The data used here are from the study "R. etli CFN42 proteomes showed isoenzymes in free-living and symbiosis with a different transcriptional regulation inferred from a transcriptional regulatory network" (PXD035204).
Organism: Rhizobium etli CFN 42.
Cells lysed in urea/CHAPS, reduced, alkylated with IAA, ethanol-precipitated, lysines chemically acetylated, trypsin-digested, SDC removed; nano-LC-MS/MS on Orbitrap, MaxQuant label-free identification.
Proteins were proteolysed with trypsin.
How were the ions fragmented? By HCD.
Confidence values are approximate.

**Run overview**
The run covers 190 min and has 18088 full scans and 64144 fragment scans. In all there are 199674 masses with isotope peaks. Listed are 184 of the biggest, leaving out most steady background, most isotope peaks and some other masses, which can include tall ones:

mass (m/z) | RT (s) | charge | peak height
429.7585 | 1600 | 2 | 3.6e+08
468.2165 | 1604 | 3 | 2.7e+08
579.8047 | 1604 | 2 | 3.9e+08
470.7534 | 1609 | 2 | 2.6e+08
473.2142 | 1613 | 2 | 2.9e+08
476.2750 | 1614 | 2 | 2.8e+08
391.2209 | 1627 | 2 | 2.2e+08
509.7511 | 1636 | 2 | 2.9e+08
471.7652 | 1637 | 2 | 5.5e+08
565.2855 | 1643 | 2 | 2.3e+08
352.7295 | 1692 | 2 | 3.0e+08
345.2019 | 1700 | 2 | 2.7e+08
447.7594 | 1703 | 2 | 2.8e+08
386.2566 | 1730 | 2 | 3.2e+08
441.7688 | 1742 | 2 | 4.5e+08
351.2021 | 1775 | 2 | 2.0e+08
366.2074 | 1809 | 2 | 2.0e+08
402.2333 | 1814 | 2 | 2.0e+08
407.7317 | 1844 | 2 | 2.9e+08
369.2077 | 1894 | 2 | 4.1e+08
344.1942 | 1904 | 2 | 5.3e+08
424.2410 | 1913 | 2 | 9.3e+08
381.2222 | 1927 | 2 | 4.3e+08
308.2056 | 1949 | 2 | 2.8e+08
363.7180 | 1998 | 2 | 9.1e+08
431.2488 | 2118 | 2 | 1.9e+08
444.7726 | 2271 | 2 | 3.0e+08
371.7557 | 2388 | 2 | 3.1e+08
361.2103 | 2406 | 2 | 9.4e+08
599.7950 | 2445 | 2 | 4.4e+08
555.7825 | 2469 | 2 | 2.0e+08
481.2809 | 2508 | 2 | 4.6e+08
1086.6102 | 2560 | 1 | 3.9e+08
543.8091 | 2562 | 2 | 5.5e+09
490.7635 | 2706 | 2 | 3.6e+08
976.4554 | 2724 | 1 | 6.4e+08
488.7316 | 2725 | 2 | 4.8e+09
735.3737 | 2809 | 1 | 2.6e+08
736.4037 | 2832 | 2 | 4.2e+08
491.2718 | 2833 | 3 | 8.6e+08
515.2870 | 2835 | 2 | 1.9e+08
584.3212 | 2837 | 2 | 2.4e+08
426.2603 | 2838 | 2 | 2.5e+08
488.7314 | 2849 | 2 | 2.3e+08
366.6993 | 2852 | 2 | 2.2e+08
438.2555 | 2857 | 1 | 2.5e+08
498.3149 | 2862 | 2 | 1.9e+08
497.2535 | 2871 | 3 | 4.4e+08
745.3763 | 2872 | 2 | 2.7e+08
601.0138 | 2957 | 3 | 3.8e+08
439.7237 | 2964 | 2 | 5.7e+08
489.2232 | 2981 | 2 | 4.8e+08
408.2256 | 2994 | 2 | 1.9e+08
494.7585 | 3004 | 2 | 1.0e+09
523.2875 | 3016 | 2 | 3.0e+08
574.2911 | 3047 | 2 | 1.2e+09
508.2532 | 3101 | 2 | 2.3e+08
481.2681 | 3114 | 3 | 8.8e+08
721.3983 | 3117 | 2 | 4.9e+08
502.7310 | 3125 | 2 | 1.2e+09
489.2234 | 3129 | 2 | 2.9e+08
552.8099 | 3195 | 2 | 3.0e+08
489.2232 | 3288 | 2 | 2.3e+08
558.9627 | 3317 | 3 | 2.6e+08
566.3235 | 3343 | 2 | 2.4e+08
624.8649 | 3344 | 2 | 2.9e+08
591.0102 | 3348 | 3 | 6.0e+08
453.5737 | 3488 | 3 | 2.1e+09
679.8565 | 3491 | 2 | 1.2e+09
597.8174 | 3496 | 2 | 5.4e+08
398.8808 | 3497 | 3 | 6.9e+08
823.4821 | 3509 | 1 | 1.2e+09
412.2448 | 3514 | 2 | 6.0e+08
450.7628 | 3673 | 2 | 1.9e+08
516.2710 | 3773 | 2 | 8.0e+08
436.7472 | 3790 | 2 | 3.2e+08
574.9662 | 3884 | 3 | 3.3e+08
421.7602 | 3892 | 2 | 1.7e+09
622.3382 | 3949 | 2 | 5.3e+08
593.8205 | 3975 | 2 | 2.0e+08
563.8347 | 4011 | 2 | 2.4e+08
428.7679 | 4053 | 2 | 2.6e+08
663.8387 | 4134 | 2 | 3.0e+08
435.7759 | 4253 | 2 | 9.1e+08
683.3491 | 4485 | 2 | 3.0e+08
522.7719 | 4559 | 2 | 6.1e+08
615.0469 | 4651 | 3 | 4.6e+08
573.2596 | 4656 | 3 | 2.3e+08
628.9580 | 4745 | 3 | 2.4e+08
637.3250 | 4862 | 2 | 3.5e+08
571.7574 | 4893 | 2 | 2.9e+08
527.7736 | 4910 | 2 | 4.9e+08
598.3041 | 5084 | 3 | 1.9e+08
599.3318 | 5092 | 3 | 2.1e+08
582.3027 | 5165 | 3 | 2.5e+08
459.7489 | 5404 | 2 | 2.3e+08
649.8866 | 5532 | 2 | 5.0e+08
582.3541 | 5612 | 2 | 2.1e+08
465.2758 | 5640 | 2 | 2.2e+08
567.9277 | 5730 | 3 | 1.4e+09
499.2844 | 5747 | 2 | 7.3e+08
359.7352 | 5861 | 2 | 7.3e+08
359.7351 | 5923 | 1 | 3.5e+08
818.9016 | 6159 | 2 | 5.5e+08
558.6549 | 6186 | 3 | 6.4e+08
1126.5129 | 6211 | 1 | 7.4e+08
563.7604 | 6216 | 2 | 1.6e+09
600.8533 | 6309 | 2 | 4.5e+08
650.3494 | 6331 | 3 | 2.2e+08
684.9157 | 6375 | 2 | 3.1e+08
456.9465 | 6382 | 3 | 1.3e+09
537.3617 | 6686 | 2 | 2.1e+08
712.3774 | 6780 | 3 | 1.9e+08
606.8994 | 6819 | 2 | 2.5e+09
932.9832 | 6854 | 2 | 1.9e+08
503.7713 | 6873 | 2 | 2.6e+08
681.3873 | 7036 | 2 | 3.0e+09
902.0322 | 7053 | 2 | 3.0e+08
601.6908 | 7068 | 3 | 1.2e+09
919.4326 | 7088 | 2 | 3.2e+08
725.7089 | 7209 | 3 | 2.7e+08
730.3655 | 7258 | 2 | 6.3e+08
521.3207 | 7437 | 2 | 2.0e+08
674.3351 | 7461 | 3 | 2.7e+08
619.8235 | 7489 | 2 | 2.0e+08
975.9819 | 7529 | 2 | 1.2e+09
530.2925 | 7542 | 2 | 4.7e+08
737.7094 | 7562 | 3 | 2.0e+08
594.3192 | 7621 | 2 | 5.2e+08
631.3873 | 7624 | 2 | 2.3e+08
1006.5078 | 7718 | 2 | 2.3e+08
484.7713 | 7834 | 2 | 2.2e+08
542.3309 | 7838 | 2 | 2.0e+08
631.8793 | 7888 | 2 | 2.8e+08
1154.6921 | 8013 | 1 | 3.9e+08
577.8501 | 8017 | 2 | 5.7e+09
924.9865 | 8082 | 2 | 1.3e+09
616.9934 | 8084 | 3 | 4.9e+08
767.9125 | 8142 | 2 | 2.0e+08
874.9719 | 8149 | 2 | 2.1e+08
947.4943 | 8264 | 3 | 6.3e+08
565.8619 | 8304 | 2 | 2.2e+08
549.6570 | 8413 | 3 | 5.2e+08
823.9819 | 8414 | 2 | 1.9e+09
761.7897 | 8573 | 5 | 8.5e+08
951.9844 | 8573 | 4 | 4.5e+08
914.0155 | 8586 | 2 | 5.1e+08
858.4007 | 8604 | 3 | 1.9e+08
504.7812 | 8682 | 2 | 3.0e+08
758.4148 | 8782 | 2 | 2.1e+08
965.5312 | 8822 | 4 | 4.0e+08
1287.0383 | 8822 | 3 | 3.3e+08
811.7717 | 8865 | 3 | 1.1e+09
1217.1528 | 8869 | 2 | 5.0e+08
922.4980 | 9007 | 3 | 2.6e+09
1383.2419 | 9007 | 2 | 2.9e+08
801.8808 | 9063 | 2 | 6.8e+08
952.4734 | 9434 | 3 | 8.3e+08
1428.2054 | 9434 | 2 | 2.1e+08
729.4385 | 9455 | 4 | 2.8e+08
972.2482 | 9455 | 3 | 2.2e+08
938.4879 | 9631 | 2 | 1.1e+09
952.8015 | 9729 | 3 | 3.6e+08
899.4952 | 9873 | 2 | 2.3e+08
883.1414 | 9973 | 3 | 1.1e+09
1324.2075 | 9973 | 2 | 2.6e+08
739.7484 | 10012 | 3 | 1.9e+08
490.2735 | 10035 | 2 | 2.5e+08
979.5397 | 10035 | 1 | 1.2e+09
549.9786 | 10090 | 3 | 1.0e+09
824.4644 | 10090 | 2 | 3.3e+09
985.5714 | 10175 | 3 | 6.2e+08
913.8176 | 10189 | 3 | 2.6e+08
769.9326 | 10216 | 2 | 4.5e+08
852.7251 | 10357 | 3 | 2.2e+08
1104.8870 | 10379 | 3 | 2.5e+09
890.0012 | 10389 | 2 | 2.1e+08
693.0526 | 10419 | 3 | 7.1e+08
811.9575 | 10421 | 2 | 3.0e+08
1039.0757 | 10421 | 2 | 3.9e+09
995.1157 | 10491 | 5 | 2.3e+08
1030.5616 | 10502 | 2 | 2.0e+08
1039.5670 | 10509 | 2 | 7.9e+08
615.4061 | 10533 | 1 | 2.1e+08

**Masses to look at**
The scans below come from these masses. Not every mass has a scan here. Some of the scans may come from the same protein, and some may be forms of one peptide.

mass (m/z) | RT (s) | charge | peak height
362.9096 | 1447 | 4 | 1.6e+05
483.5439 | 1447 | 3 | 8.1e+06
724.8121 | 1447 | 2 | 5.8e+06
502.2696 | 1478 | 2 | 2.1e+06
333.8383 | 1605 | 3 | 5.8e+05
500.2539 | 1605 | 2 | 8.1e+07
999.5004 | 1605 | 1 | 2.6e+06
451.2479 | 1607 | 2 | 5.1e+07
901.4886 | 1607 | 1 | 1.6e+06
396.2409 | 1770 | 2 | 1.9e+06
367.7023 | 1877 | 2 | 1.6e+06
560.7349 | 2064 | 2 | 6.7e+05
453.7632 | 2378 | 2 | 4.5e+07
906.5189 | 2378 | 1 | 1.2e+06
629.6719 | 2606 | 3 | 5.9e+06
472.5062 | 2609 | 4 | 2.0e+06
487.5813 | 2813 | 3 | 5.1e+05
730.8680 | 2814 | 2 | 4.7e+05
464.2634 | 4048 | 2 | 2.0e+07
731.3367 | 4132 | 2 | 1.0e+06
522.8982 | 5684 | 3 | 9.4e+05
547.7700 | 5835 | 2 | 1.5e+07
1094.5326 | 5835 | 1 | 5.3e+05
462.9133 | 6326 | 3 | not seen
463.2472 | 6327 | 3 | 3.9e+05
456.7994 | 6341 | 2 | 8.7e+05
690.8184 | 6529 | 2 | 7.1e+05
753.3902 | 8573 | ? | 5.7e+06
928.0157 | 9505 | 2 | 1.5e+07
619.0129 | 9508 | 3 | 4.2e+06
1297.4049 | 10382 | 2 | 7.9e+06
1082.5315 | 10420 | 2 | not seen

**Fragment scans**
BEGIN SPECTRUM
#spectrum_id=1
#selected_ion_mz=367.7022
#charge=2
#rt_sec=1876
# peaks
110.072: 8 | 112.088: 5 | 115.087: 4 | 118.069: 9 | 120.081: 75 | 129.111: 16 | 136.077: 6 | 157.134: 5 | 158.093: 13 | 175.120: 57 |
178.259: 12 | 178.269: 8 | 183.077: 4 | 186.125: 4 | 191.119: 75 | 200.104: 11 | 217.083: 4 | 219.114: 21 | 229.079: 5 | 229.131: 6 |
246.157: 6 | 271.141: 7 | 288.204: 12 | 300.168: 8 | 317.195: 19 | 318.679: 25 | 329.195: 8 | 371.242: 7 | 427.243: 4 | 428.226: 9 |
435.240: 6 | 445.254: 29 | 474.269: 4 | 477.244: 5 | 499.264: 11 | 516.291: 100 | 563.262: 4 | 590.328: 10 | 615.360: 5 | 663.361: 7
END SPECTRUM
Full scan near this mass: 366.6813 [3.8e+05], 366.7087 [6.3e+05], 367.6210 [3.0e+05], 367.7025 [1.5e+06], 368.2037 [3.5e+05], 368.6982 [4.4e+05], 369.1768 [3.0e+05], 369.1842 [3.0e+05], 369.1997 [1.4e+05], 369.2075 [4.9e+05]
Potential peptides:
1. AFAQAAR (0.99)
From: Phosphotyrosine protein phosphatase I domain-containing protein (RHE_CH02532, Q2K779)
Annotation: 112.088 R-NH3 immonium, 120.081 F immonium, 158.093 y1-NH3, 175.120 y1, 191.119 a2, 200.104 internal-AQ, 219.114 b2, 229.131 y2-NH3, 246.157 y2, 271.141 internal-AQA, 300.168 y3-NH3, 317.195 y3, 427.243 y4-H2O, 428.226 y4-NH3, 445.254 y4, 499.264 y5-NH3, 516.291 y5, 663.361 y6

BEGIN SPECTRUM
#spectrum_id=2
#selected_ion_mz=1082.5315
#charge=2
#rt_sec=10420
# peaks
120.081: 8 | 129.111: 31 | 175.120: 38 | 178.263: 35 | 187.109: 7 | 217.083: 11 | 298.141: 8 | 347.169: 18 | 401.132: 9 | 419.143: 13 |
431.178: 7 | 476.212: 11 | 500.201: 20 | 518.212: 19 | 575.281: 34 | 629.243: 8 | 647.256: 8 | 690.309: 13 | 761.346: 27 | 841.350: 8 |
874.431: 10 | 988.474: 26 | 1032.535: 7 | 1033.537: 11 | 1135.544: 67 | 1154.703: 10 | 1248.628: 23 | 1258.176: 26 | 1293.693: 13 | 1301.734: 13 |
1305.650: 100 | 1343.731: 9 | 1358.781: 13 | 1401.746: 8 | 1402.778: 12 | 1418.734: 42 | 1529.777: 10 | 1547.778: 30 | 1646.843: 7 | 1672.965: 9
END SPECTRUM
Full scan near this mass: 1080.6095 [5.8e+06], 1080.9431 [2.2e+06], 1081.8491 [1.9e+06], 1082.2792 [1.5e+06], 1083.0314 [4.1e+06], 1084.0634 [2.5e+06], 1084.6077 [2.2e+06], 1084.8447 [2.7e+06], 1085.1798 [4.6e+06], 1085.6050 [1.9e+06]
Potential peptides:
1. VSESDVELGIFNIADVEGDR (0.99)
From: Translation initiation factor IF-2 (infB, Q2KDZ5)
Annotation: 120.081 F immonium, 175.120 y1, 187.109 b2, 217.083 internal-SE, 298.141 b3-H2O, 347.169 y3, 419.143 internal-SESD, 431.178 internal-ESDV, 476.212 y4, 500.201 b5-H2O, 518.212 b5, 575.281 y5, 690.309 y6, 761.346 y7, 874.431 y8, 988.474 y9, 1135.544 y10, 1248.628 y11, 1305.650 y12, 1418.734 y13, 1529.777 y14-H2O, 1547.778 y14, 1646.843 y15

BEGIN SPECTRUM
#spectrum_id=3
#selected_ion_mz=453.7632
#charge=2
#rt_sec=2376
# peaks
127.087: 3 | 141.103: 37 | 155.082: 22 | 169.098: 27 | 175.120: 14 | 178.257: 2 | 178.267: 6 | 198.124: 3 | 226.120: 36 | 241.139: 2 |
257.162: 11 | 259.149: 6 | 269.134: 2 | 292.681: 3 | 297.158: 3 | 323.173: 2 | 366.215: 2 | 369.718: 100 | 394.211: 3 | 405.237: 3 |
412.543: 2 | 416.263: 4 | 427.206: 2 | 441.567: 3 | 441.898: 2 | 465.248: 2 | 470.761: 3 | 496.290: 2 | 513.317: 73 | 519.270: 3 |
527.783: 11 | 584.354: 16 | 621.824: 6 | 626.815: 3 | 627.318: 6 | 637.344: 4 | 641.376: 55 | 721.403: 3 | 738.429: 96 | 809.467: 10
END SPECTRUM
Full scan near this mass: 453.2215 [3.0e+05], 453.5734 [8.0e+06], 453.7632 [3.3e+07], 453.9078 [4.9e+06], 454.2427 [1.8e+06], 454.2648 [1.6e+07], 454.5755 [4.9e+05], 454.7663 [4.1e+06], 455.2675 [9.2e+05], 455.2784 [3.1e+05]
Potential peptides:
1. PAPGAPAAVR (0.99)
From: Translation initiation factor IF-2 (infB, Q2KDZ5)
Annotation: 127.087 internal-PG-CO, 141.103 a2, 155.082 internal-PG, 169.098 b2, 175.120 y1, 226.120 internal-APG, 257.162 y5++, 292.681 y6++, 297.158 internal-APGA, 323.173 b4, 366.215 a5, 369.718 y8++, 394.211 b5, 405.237 y9++, 416.263 y4, 465.248 internal-PGAPAA, 496.290 y5-NH3, 513.317 y5, 584.354 y6, 641.376 y7, 721.403 y8-NH3, 738.429 y8, 809.467 y9

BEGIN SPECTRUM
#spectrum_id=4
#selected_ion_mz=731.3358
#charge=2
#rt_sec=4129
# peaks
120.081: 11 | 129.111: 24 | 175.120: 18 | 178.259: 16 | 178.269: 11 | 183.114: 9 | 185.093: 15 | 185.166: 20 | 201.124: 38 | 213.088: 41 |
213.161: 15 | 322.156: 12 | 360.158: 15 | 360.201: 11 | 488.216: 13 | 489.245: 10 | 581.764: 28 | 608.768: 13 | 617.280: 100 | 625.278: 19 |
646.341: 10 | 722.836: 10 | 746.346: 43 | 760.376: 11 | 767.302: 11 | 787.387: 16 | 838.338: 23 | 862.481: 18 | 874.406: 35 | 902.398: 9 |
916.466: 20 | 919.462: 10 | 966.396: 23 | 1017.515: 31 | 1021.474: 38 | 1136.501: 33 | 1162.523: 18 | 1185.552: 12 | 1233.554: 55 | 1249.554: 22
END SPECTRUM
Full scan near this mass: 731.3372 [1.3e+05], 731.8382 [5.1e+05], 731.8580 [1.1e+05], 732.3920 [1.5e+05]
Potential peptides:
1. EVPDFQEQENAR (0.99)
From: Hypothetical conserved protein (RHE_CH03637, Q2K444)
Annotation: 120.081 F immonium, 175.120 y1, 185.093 internal-PD-CO, 201.124 a2, 213.088 internal-PD, 360.158 internal-PDF, 360.201 y3, 488.216 internal-PDFQ, 489.245 y4, 608.768 y10-NH3++, 617.280 y10++, 746.346 y6, 874.406 y7, 1021.474 y8, 1136.501 y9, 1233.554 y10
Apparently also in the isolation window: IVSPVQANESDM(ox)R, charge 2, m/z 731.36; its peaks: 213.161 b2, 322.156 y2, 767.302 y6, 838.338 y7, 966.396 y8, 1162.523 y10, 1249.554 y11

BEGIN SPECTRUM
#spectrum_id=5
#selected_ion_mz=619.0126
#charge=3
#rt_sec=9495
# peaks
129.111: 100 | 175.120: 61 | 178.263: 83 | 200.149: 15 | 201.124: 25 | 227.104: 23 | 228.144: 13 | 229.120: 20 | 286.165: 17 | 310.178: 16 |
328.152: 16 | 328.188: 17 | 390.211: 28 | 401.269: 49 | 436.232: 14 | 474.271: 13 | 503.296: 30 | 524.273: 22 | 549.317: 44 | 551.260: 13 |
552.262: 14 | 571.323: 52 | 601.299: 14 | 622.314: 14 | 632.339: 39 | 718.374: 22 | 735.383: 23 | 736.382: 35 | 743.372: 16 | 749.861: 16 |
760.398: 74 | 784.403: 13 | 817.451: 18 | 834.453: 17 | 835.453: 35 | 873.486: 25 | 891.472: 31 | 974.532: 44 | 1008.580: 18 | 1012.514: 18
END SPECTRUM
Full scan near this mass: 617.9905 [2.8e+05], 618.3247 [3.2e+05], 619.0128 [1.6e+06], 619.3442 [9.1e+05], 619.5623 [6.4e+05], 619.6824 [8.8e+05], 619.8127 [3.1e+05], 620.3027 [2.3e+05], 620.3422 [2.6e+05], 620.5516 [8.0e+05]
Potential peptides:
1. EVVLPETITIQELSQR (0.99)
From: Translation initiation factor IF-2 (infB, Q2KDZ5)
Annotation: 175.120 y1, 201.124 a2, 229.120 b2, 310.178 b3-H2O, 328.152 internal-PET, 328.188 b3, 390.211 y3, 503.296 y4, 632.339 y5, 743.372 y6-NH3, 760.398 y6, 873.486 y7, 974.532 y8

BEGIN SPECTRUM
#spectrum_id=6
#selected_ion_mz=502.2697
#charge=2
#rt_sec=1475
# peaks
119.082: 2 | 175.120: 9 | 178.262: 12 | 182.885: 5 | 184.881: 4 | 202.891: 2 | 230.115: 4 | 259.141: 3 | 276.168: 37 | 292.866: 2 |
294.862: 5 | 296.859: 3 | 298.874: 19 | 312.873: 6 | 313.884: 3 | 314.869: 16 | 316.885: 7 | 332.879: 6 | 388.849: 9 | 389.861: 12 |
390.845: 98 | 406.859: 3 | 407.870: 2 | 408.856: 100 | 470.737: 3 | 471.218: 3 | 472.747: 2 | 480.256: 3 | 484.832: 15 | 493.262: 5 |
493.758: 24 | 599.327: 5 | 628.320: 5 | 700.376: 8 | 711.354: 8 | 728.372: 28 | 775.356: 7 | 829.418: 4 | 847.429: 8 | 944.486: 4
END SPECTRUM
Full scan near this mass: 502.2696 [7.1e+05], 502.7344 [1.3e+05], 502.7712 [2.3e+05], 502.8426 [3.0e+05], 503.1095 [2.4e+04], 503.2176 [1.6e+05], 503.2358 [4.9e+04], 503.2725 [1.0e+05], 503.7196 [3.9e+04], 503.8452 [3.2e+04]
Potential peptides:
1. RSQVQETR (0.98)
From: Translation initiation factor IF-2 (infB, Q2KDZ5)
Annotation: 175.120 y1, 259.141 y2-NH3, 276.168 y2, 493.262 precursor-H2O++, 493.758 precursor-NH3++, 599.327 b5, 700.376 a6, 728.372 b6, 829.418 b7, 847.429 y7

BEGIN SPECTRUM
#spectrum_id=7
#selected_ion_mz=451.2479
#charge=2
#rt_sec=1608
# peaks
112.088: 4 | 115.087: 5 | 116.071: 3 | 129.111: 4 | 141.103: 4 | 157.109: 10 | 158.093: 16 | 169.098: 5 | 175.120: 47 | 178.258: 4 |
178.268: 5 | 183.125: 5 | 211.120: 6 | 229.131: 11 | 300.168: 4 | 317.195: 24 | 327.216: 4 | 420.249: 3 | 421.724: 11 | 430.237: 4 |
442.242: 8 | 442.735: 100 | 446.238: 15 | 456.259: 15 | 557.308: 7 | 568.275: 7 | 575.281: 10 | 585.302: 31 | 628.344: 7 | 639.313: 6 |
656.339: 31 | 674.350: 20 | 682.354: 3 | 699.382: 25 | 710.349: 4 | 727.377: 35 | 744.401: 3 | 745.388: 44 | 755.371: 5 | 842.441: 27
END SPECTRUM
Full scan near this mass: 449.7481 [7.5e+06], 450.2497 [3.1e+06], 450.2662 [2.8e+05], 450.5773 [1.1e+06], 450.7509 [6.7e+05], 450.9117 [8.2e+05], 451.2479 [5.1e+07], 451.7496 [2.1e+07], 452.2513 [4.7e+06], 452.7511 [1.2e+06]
Potential peptides:
1. RAVEEAAR (0.99)
From: Translation initiation factor IF-2 (infB, Q2KDZ5)
Annotation: 112.088 R-NH3 immonium, 157.109 y1-H2O, 158.093 y1-NH3, 175.120 y1, 211.120 b2-NH3, 229.131 y2-NH3, 300.168 y3-NH3, 317.195 y3, 327.216 b3, 442.242 precursor-H2O++, 442.735 precursor-NH3++, 446.238 y4, 456.259 b4, 557.308 a5, 568.275 b5-NH3, 575.281 y5, 585.302 b5, 628.344 a6, 639.313 b6-NH3, 656.339 b6, 674.350 y6, 699.382 a7, 710.349 b7-NH3, 727.377 b7, 745.388 y7

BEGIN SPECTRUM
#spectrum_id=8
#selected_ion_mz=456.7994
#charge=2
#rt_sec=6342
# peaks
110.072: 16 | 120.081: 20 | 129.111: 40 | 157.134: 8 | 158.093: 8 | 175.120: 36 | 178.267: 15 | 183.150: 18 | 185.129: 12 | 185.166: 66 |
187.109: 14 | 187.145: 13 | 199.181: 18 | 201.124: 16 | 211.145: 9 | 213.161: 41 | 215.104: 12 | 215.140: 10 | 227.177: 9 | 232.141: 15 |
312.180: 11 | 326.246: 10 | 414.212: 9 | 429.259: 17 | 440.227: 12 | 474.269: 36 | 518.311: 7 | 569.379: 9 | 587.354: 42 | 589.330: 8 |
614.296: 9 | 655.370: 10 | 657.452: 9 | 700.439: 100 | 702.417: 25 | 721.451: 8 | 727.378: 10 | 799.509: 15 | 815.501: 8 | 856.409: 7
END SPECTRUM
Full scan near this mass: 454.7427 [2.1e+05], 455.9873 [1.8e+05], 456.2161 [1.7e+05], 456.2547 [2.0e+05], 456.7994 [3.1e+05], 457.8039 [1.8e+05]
Potential peptides:
1. IVIILEGR (0.99)
From: Hypothetical conserved protein (RHE_CH03637, Q2K444)
Annotation: 158.093 y1-NH3, 175.120 y1, 185.166 a2, 199.181 internal-II-CO, 213.161 b2, 227.177 internal-II, 232.141 y2, 326.246 b3, 474.269 y4, 587.354 y5, 700.439 y6, 799.509 y7

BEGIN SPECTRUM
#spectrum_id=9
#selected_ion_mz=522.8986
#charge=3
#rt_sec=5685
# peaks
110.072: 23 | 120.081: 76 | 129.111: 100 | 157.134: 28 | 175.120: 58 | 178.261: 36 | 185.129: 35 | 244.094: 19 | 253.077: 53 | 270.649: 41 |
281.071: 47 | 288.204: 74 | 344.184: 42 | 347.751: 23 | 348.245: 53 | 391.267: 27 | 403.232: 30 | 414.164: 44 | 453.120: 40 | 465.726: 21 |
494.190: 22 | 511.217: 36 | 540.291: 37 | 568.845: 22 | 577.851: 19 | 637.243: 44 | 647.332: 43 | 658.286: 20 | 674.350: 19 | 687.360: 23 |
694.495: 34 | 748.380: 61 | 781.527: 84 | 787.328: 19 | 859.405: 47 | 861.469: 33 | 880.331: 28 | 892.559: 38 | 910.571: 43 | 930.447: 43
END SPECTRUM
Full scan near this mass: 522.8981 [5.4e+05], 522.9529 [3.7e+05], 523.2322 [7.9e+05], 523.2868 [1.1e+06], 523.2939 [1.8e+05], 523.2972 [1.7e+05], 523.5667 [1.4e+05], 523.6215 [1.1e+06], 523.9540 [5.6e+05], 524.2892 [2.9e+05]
Potential peptides:
1. C(pyrocam)HGDALAGDFHDLR (0.75)
From: Hypothetical conserved protein (RHE_CH03637, Q2K444), if the peptide is right
Annotation: 110.072 H immonium, 120.081 F immonium, 157.134 internal-AL-CO, 175.120 y1, 185.129 internal-AL, 244.094 internal-GDA, 253.077 a2, 270.649 y4++, 281.071 b2, 288.204 y2, 344.184 y5++, 403.232 y3, 453.120 b4, 465.726 y8++, 540.291 y4, 637.243 b6, 687.360 y5, 859.405 y7, 880.331 b9, 930.447 y8

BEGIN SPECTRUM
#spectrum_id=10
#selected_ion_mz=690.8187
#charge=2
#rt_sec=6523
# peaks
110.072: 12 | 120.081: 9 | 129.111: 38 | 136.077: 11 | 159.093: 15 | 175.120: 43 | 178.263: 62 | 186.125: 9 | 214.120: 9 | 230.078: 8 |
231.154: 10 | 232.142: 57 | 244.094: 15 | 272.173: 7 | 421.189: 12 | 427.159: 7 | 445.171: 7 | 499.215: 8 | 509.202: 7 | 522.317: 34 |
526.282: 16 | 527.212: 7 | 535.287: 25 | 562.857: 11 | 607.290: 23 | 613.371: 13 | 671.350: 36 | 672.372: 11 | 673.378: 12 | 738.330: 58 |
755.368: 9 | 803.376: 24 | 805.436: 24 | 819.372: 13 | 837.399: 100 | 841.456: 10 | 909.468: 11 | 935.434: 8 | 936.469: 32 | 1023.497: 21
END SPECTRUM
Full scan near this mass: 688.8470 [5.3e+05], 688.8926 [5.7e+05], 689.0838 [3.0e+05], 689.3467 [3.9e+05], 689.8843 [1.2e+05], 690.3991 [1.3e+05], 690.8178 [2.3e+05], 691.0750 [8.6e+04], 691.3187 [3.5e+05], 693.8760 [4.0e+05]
Potential peptides:
1. GADNSVVMSVMDR (0.99)
From: histidine kinase (RHE_CH02412, Q2K7J6)
Annotation: 175.120 y1, 230.078 internal-DN, 244.094 b3, 421.189 y3, 427.159 b5-H2O, 445.171 b5, 527.212 b6-NH3, 607.290 y5, 738.330 y6, 837.399 y7, 936.469 y8, 1023.497 y9

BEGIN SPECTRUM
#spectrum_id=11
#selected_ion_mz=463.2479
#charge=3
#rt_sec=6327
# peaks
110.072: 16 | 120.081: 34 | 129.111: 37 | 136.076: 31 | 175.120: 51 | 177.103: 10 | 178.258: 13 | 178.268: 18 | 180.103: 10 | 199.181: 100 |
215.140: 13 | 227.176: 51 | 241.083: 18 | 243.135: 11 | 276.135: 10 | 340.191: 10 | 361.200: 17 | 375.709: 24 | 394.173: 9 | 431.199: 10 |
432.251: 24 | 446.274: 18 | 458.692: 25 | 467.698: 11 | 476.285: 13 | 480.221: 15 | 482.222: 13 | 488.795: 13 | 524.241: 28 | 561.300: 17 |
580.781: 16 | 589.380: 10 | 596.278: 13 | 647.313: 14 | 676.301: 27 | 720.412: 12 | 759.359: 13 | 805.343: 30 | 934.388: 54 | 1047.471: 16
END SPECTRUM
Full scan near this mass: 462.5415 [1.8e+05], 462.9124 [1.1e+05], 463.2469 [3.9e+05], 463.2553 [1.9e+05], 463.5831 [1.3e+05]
Potential peptides:
1. LLLLEEGHC(cam)FR at M+1 (0.99)
From: HTH-type transcriptional regulator TtuA (oxyR, Q8RMZ7)
Annotation: 110.072 H immonium, 120.081 F immonium, 175.120 y1, 199.181 a2, 215.140 internal-LE-CO, 227.176 b2, 243.135 internal-LE, 394.173 y6-H2O++, 458.692 y7-H2O++, 467.698 y7++, 482.222 y3, 524.241 y8++, 580.781 y9++, 676.301 y5, 805.343 y6, 934.388 y7, 1047.471 y8

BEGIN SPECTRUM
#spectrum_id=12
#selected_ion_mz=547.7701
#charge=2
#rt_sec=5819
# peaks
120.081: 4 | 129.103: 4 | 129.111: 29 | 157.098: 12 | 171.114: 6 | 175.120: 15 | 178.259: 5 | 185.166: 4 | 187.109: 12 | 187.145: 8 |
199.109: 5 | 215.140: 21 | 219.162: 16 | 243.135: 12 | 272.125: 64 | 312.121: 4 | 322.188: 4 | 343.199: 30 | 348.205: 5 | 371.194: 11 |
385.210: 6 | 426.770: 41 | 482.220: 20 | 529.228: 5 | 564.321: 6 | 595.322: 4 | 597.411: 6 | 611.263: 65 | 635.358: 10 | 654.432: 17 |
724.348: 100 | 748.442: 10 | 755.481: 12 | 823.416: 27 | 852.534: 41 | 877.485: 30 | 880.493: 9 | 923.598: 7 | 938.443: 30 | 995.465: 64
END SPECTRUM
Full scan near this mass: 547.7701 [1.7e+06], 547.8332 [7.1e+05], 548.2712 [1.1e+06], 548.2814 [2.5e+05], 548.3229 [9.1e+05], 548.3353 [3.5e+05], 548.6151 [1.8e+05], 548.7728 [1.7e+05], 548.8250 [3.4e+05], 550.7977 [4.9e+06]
Potential peptides:
1. VGDVIEC(cam)FR (0.99)
From: Translation initiation factor IF-2 (infB, Q2KDZ5)
Annotation: 120.081 F immonium, 129.103 a2, 157.098 b2, 175.120 y1, 215.140 internal-IE-CO, 243.135 internal-IE, 272.125 b3, 322.188 y2, 343.199 a4, 371.194 b4, 385.210 internal-GDVI, 482.220 y3, 611.263 y4, 724.348 y5, 823.416 y6, 938.443 y7, 995.465 y8

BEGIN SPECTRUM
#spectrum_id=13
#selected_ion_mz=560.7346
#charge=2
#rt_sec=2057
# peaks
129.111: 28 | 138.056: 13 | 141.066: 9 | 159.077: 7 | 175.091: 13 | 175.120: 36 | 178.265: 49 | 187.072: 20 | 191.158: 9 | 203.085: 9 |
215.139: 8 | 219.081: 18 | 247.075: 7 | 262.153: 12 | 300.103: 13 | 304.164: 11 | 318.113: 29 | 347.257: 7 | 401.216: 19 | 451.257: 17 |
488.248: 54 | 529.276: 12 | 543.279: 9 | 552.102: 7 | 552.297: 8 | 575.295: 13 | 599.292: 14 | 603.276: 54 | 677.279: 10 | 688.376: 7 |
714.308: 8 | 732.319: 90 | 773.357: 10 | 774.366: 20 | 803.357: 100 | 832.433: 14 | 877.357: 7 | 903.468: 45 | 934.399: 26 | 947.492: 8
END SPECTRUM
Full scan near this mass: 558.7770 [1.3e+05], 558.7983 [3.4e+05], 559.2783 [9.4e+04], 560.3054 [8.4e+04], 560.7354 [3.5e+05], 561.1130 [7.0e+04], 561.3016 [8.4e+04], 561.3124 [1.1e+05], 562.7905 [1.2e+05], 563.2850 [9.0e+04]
Potential peptides:
1. ADMAEDSPER (0.99)
From: histidine kinase (RHE_CH02412, Q2K7J6)
Annotation: 159.077 a2, 175.091 internal-MA-CO, 175.120 y1, 187.072 b2, 203.085 internal-MA, 219.081 internal-DM-CO, 247.075 internal-DM, 300.103 b3-H2O, 304.164 y2, 318.113 b3, 401.216 y3, 488.248 y4, 603.276 y5, 714.308 y6-H2O, 732.319 y6, 803.357 y7, 934.399 y8

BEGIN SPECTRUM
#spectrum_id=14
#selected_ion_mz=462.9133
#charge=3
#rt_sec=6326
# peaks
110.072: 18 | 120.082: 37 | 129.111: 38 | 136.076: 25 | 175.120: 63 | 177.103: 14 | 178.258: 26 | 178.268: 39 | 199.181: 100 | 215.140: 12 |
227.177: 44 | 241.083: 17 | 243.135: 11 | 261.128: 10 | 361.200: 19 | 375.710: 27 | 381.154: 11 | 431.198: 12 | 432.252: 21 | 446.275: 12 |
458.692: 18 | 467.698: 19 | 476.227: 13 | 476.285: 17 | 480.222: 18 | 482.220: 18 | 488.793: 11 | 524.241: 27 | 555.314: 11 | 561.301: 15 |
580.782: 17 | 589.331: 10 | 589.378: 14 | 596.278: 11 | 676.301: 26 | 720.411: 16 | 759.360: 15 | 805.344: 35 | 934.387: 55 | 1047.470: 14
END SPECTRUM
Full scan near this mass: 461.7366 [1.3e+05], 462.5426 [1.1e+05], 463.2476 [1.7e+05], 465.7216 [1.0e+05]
Potential peptides:
1. LLLLEEGHC(cam)FR (0.99)
From: HTH-type transcriptional regulator TtuA (oxyR, Q8RMZ7)
Annotation: 110.072 H immonium, 120.082 F immonium, 175.120 y1, 199.181 a2, 215.140 internal-LE-CO, 227.177 b2, 243.135 internal-LE, 458.692 y7-H2O++, 467.698 y7++, 482.220 y3, 524.241 y8++, 580.782 y9++, 676.301 y5, 805.344 y6, 934.387 y7, 1047.470 y8

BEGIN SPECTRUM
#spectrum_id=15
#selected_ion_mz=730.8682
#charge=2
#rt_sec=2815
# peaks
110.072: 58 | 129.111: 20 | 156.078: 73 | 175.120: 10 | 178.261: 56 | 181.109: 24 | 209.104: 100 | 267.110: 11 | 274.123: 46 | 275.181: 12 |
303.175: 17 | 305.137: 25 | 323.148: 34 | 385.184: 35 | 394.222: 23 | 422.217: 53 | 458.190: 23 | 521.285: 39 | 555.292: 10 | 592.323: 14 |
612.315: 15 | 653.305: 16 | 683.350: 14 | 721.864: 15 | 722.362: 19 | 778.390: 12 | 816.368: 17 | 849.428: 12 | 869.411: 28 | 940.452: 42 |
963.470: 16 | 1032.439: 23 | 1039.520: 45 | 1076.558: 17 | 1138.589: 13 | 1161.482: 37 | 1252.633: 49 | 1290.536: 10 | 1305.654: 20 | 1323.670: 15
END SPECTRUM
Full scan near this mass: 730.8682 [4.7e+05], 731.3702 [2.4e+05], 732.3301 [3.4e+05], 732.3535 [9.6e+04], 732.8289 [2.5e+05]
Potential peptides:
1. HANVVAGEAGGITQH (0.99)
From: Translation initiation factor IF-2 (infB, Q2KDZ5)
Annotation: 110.072 H immonium, 156.078 y1, 181.109 a2, 209.104 b2, 267.110 y2-NH3, 305.137 b3-H2O, 323.148 b3, 385.184 y3, 394.222 a4, 422.217 b4, 521.285 b5, 555.292 y5, 592.323 b6, 612.315 y6, 683.350 y7, 721.864 precursor-H2O++, 722.362 precursor-NH3++, 778.390 b8, 849.428 b9, 869.411 y9, 940.452 y10, 963.470 b11, 1039.520 y11, 1076.558 b12, 1138.589 y12, 1252.633 y13, 1305.654 b14, 1323.670 y14

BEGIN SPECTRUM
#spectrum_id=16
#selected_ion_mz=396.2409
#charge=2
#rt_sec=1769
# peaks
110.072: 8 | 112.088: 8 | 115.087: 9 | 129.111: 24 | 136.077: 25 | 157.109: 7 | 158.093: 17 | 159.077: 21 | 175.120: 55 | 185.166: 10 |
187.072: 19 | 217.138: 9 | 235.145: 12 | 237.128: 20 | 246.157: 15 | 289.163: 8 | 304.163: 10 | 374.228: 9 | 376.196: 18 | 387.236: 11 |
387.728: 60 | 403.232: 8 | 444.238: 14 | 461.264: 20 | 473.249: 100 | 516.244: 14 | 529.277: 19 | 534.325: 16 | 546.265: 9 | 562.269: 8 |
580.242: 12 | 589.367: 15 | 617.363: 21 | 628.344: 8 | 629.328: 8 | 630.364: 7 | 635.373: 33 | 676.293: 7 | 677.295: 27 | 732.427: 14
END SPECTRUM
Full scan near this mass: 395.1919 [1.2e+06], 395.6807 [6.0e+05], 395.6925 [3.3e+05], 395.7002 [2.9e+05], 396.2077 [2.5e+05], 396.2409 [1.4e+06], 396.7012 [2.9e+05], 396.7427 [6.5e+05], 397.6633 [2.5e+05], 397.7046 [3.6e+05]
Potential peptides: unknown

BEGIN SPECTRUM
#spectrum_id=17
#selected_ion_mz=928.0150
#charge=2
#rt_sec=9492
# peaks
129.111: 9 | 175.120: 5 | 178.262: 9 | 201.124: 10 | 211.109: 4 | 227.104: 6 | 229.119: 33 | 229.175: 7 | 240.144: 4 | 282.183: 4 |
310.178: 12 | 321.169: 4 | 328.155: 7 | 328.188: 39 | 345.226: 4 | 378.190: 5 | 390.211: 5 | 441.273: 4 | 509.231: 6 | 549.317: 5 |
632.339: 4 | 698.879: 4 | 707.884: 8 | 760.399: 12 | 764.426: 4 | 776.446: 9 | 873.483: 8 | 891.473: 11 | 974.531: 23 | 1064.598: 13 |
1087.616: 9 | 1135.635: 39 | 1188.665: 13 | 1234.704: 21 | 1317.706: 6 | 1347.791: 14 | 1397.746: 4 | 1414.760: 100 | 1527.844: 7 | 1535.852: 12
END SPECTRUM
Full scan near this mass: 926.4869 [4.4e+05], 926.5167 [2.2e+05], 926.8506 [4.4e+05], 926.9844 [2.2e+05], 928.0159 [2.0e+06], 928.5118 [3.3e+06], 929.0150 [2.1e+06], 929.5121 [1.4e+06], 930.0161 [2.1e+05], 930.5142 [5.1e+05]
The same neutral mass as scan 5, in a different charge state and at about the same time. The peaks in common include scan 5's b2, b3, y1, y3, y5, y6, y7 and y8.
Potential peptides:
1. EVVLPETITIQELSQR (0.99)
From: Translation initiation factor IF-2 (infB, Q2KDZ5)
Annotation: 175.120 y1, 201.124 a2, 211.109 b2-H2O, 227.104 internal-PE, 229.119 b2, 310.178 b3-H2O, 328.155 internal-PET, 328.188 b3, 390.211 y3, 441.273 b4, 632.339 y5, 698.879 y12-H2O++, 707.884 y12++, 760.399 y6, 764.426 y13++, 873.483 y7, 974.531 y8, 1087.616 y9, 1188.665 y10, 1317.706 y11, 1397.746 y12-NH3, 1414.760 y12, 1527.844 y13

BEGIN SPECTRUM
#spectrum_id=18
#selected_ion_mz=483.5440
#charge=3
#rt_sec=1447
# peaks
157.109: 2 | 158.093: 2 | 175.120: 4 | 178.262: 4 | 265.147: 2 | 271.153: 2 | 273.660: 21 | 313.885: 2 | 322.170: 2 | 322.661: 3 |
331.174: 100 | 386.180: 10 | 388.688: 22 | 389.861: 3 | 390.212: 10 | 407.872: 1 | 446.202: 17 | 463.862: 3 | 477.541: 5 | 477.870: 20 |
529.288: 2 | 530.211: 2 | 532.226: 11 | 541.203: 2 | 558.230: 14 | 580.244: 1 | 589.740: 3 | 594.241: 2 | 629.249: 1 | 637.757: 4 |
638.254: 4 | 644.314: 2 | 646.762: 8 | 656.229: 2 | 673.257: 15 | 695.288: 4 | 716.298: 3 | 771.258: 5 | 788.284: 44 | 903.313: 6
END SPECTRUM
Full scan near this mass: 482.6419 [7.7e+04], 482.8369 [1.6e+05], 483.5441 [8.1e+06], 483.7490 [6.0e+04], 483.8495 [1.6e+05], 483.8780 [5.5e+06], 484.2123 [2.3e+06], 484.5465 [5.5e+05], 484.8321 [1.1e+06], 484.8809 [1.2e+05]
Potential peptides:
1. RNDGDDDDRGASR (0.99)
From: Translation initiation factor IF-2 (infB, Q2KDZ5)
Annotation: 157.109 y1-H2O, 158.093 y1-NH3, 175.120 y1, 265.147 y5-NH3++, 271.153 b2, 273.660 y5++, 322.170 y6-H2O++, 322.661 y6-NH3++, 331.174 y6++, 386.180 b3, 388.688 y7++, 390.212 y4, 446.202 y8++, 477.541 precursor-H2O+++, 477.870 precursor-NH3+++, 529.288 y5-NH3, 530.211 b9++, 532.226 y10++, 541.203 b5-NH3, 558.230 b5, 589.740 y11++, 594.241 b11++, 629.249 b12-NH3++, 637.757 b12++, 638.254 y12-NH3++, 644.314 y6-NH3, 646.762 y12++, 656.229 b6-NH3, 673.257 b6, 771.258 b7-NH3, 788.284 b7, 903.313 b8

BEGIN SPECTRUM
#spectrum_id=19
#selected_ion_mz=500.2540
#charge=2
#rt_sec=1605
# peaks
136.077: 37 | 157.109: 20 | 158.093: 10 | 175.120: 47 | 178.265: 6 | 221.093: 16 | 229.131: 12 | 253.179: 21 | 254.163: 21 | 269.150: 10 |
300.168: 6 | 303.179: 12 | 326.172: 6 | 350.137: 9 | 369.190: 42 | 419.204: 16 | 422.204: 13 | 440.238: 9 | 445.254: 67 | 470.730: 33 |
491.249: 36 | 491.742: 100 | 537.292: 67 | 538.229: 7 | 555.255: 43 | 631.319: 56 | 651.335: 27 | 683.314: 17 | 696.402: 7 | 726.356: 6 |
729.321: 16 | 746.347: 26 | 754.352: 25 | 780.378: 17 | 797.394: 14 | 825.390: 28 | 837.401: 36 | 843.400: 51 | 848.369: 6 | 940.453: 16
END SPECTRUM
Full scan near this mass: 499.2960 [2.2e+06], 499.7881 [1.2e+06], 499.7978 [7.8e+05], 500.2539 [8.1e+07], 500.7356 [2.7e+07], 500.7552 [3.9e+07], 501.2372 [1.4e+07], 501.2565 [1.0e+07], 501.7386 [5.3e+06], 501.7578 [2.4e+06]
Potential peptides:
1. RPDADGAAAR (0.99)
From: Translation initiation factor IF-2 (infB, Q2KDZ5)
Annotation: 157.109 y1-H2O, 158.093 y1-NH3, 175.120 y1, 229.131 y2-NH3, 254.163 b2, 300.168 y3-NH3, 369.190 b3, 422.204 y9++, 445.254 y5, 491.249 precursor-H2O++, 491.742 precursor-NH3++, 538.229 b5-NH3, 555.255 b5, 631.319 y7, 683.314 b7, 726.356 a8, 729.321 y8-NH3, 746.347 y8, 754.352 b8, 797.394 a9, 825.390 b9, 843.400 y9

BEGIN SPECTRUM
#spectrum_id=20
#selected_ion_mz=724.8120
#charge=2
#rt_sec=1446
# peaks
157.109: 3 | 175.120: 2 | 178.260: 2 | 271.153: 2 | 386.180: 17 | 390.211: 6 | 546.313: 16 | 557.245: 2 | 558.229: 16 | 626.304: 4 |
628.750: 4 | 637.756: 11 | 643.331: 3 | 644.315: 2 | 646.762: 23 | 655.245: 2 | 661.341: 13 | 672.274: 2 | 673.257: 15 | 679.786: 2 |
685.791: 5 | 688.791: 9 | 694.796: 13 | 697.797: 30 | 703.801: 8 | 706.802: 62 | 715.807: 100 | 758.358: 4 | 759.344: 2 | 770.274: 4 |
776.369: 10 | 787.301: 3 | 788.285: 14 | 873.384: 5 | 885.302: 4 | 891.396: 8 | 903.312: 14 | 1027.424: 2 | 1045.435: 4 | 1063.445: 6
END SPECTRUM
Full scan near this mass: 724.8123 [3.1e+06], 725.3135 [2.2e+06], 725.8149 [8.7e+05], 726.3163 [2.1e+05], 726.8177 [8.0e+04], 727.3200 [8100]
The same neutral mass as scan 18, at another charge and at about the same time. Recurring here: that scan's b5, b6, b7, b8, b12++, y1, y4 and y12++.
Potential peptides:
1. RNDGDDDDRGASR (0.99)
From: Translation initiation factor IF-2 (infB, Q2KDZ5)
Annotation: 157.109 y1-H2O, 175.120 y1, 271.153 b2, 386.180 b3, 390.211 y4, 546.313 y5, 558.229 b5, 628.750 b12-H2O++, 637.756 b12++, 643.331 y6-H2O, 644.315 y6-NH3, 646.762 y12++, 655.245 b6-H2O, 661.341 y6, 673.257 b6, 715.807 precursor-H2O++, 758.358 y7-H2O, 759.344 y7-NH3, 770.274 b7-H2O, 776.369 y7, 788.285 b7, 873.384 y8-H2O, 885.302 b8-H2O, 891.396 y8, 903.312 b8, 1045.435 y10-H2O, 1063.445 y10

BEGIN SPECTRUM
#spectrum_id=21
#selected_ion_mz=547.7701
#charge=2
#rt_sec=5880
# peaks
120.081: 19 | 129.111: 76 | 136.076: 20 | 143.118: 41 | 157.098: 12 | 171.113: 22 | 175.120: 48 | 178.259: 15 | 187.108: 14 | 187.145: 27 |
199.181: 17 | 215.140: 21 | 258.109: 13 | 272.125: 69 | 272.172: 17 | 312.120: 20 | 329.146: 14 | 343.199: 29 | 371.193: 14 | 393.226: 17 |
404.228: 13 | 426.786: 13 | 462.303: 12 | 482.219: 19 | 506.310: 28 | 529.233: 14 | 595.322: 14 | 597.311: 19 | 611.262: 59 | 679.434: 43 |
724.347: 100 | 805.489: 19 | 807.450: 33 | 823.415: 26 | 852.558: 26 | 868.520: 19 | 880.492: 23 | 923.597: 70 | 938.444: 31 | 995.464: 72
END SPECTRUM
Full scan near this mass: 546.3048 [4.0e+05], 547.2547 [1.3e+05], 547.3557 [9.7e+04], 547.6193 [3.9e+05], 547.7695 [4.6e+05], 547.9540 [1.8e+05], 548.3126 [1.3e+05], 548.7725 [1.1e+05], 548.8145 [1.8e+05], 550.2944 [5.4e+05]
Same precursor as scan 12. Recurring here: scan 12's b4, y1, y3, y4, y5, y6, y7 and y8.
Potential peptides:
1. VGDVIEC(cam)FR (0.99)
From: Translation initiation factor IF-2 (infB, Q2KDZ5)
Annotation: 120.081 F immonium, 157.098 b2, 175.120 y1, 272.125 b3, 343.199 a4, 371.193 b4, 482.219 y3, 611.262 y4, 724.347 y5, 823.415 y6, 938.444 y7, 995.464 y8

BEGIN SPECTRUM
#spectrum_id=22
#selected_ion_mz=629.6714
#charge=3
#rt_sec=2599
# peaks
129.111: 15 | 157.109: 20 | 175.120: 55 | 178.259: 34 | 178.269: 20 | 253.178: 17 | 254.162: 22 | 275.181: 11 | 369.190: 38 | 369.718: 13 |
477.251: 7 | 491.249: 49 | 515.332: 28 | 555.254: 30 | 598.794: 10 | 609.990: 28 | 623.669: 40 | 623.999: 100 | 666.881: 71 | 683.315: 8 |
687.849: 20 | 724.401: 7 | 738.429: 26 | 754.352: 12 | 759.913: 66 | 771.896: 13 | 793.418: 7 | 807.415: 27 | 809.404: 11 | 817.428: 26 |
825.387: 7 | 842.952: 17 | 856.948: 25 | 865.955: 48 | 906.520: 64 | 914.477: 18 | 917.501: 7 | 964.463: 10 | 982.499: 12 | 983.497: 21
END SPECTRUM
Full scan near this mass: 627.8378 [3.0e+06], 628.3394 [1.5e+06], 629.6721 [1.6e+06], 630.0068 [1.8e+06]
Against scan 19, this peptide measures about 887.50 Da heavier. The peaks in common include that scan's b2, b3, b5, b7, b8, b9 and y1. Moved by the same mass, divided by the ion's charge: scan 19's y9++ to 865.955 (y19++ here).
Potential peptides:
1. RPDADGAAARPAPGAPAAVR (0.99)
From: Translation initiation factor IF-2 (infB, Q2KDZ5)
Annotation: 157.109 y1-H2O, 175.120 y1, 254.162 b2, 369.190 b3, 369.718 y8++, 491.249 b10++, 555.254 b5, 623.669 precursor-H2O+++, 623.999 precursor-NH3+++, 666.881 y15++, 683.315 b7, 687.849 b15++, 724.401 y16++, 738.429 y8, 754.352 b8, 759.913 y17++, 771.896 b17++, 807.415 b18++, 817.428 y18++, 825.387 b9, 856.948 b19++, 865.955 y19++, 906.520 y10, 964.463 b10-NH3

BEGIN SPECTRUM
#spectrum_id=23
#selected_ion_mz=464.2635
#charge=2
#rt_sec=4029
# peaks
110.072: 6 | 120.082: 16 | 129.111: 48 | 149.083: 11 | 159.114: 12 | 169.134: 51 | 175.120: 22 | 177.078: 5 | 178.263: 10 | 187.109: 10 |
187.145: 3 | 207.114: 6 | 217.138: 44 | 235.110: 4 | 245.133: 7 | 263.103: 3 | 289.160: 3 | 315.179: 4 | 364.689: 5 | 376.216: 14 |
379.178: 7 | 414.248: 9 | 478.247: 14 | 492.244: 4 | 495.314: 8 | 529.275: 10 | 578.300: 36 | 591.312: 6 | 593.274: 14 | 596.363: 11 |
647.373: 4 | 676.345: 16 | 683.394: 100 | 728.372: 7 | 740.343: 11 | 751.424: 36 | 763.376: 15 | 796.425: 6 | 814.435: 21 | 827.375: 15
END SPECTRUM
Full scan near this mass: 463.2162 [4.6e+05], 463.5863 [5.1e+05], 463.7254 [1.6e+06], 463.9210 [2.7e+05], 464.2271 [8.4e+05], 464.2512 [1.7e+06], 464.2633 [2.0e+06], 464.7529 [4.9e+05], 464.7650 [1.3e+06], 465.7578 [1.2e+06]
Potential peptides: no reliable match
Part of the spectrum fits: VSFDVGM(ox)R, charge 2, m/z 463.73; its peaks: 175.120 y1, 187.109 b2, 379.178 y3, 478.247 y4, 593.274 y5, 740.343 y6, 827.375 y7

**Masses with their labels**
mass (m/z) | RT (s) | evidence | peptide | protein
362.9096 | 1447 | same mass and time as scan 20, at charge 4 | RNDGDDDDRGASR | infB
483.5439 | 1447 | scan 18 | RNDGDDDDRGASR | infB
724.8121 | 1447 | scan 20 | RNDGDDDDRGASR | infB
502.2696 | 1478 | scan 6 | RSQVQETR | infB
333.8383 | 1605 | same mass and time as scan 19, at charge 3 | RPDADGAAAR | infB
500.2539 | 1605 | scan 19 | RPDADGAAAR | infB
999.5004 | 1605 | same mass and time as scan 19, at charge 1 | RPDADGAAAR | infB
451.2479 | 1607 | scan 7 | RAVEEAAR | infB
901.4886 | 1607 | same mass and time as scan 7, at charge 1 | RAVEEAAR | infB
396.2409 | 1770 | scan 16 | no label | -
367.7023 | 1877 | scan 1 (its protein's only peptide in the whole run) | AFAQAAR | Phosphotyrosine protein phosphatase I domain-containing protein (Q2K779) (rests on one peptide)
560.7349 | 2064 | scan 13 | ADMAEDSPER | histidine kinase (Q2K7J6)
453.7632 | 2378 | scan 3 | PAPGAPAAVR | infB
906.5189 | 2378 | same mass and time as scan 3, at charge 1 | PAPGAPAAVR | infB
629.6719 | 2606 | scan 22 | RPDADGAAARPAPGAPAAVR | infB
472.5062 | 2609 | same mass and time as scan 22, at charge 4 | RPDADGAAARPAPGAPAAVR | infB
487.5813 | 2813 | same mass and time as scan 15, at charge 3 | HANVVAGEAGGITQH | infB
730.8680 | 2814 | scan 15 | HANVVAGEAGGITQH | infB
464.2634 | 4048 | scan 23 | no label | -
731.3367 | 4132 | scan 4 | EVPDFQEQENAR | Hypothetical conserved protein (Q2K444)
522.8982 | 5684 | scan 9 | C(pyrocam)HGDALAGDFHDLR (uncertain) | Hypothetical conserved protein (Q2K444), if the peptide is right
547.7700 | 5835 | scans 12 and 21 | VGDVIEC(cam)FR | infB
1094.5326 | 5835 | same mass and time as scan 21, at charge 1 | VGDVIEC(cam)FR | infB
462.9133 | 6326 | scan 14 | LLLLEEGHC(cam)FR | oxyR
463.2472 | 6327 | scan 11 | LLLLEEGHC(cam)FR at M+1 | oxyR
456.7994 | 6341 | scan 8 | IVIILEGR | Hypothetical conserved protein (Q2K444)
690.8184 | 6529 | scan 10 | GADNSVVMSVMDR | histidine kinase (Q2K7J6)
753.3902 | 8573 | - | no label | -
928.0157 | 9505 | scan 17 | EVVLPETITIQELSQR | infB
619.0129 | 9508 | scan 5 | EVVLPETITIQELSQR | infB
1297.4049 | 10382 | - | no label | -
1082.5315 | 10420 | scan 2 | VSESDVELGIFNIADVEGDR | infB

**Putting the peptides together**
- Scans 2, 3, 5, 6, 7, 12, 15, 17, 18, 19, 20, 21 and 22: 10 peptides of Translation initiation factor IF-2 (infB, Q2KDZ5). These scans cover residues 175-182, 225-244, 247-259, 321-328, 334-349, 393-412, 438-452 and 900-908 of its 916 residues.
- Scans 4 and 8: 2 peptides of Hypothetical conserved protein (RHE_CH03637, Q2K444). These scans cover residues 61-72 and 112-119 of its 302 residues. Scan 9 may belong here too.
- Scans 10 and 13: 2 peptides of histidine kinase (RHE_CH02412, Q2K7J6). These scans cover residues 258-267 and 363-375 of its 440 residues.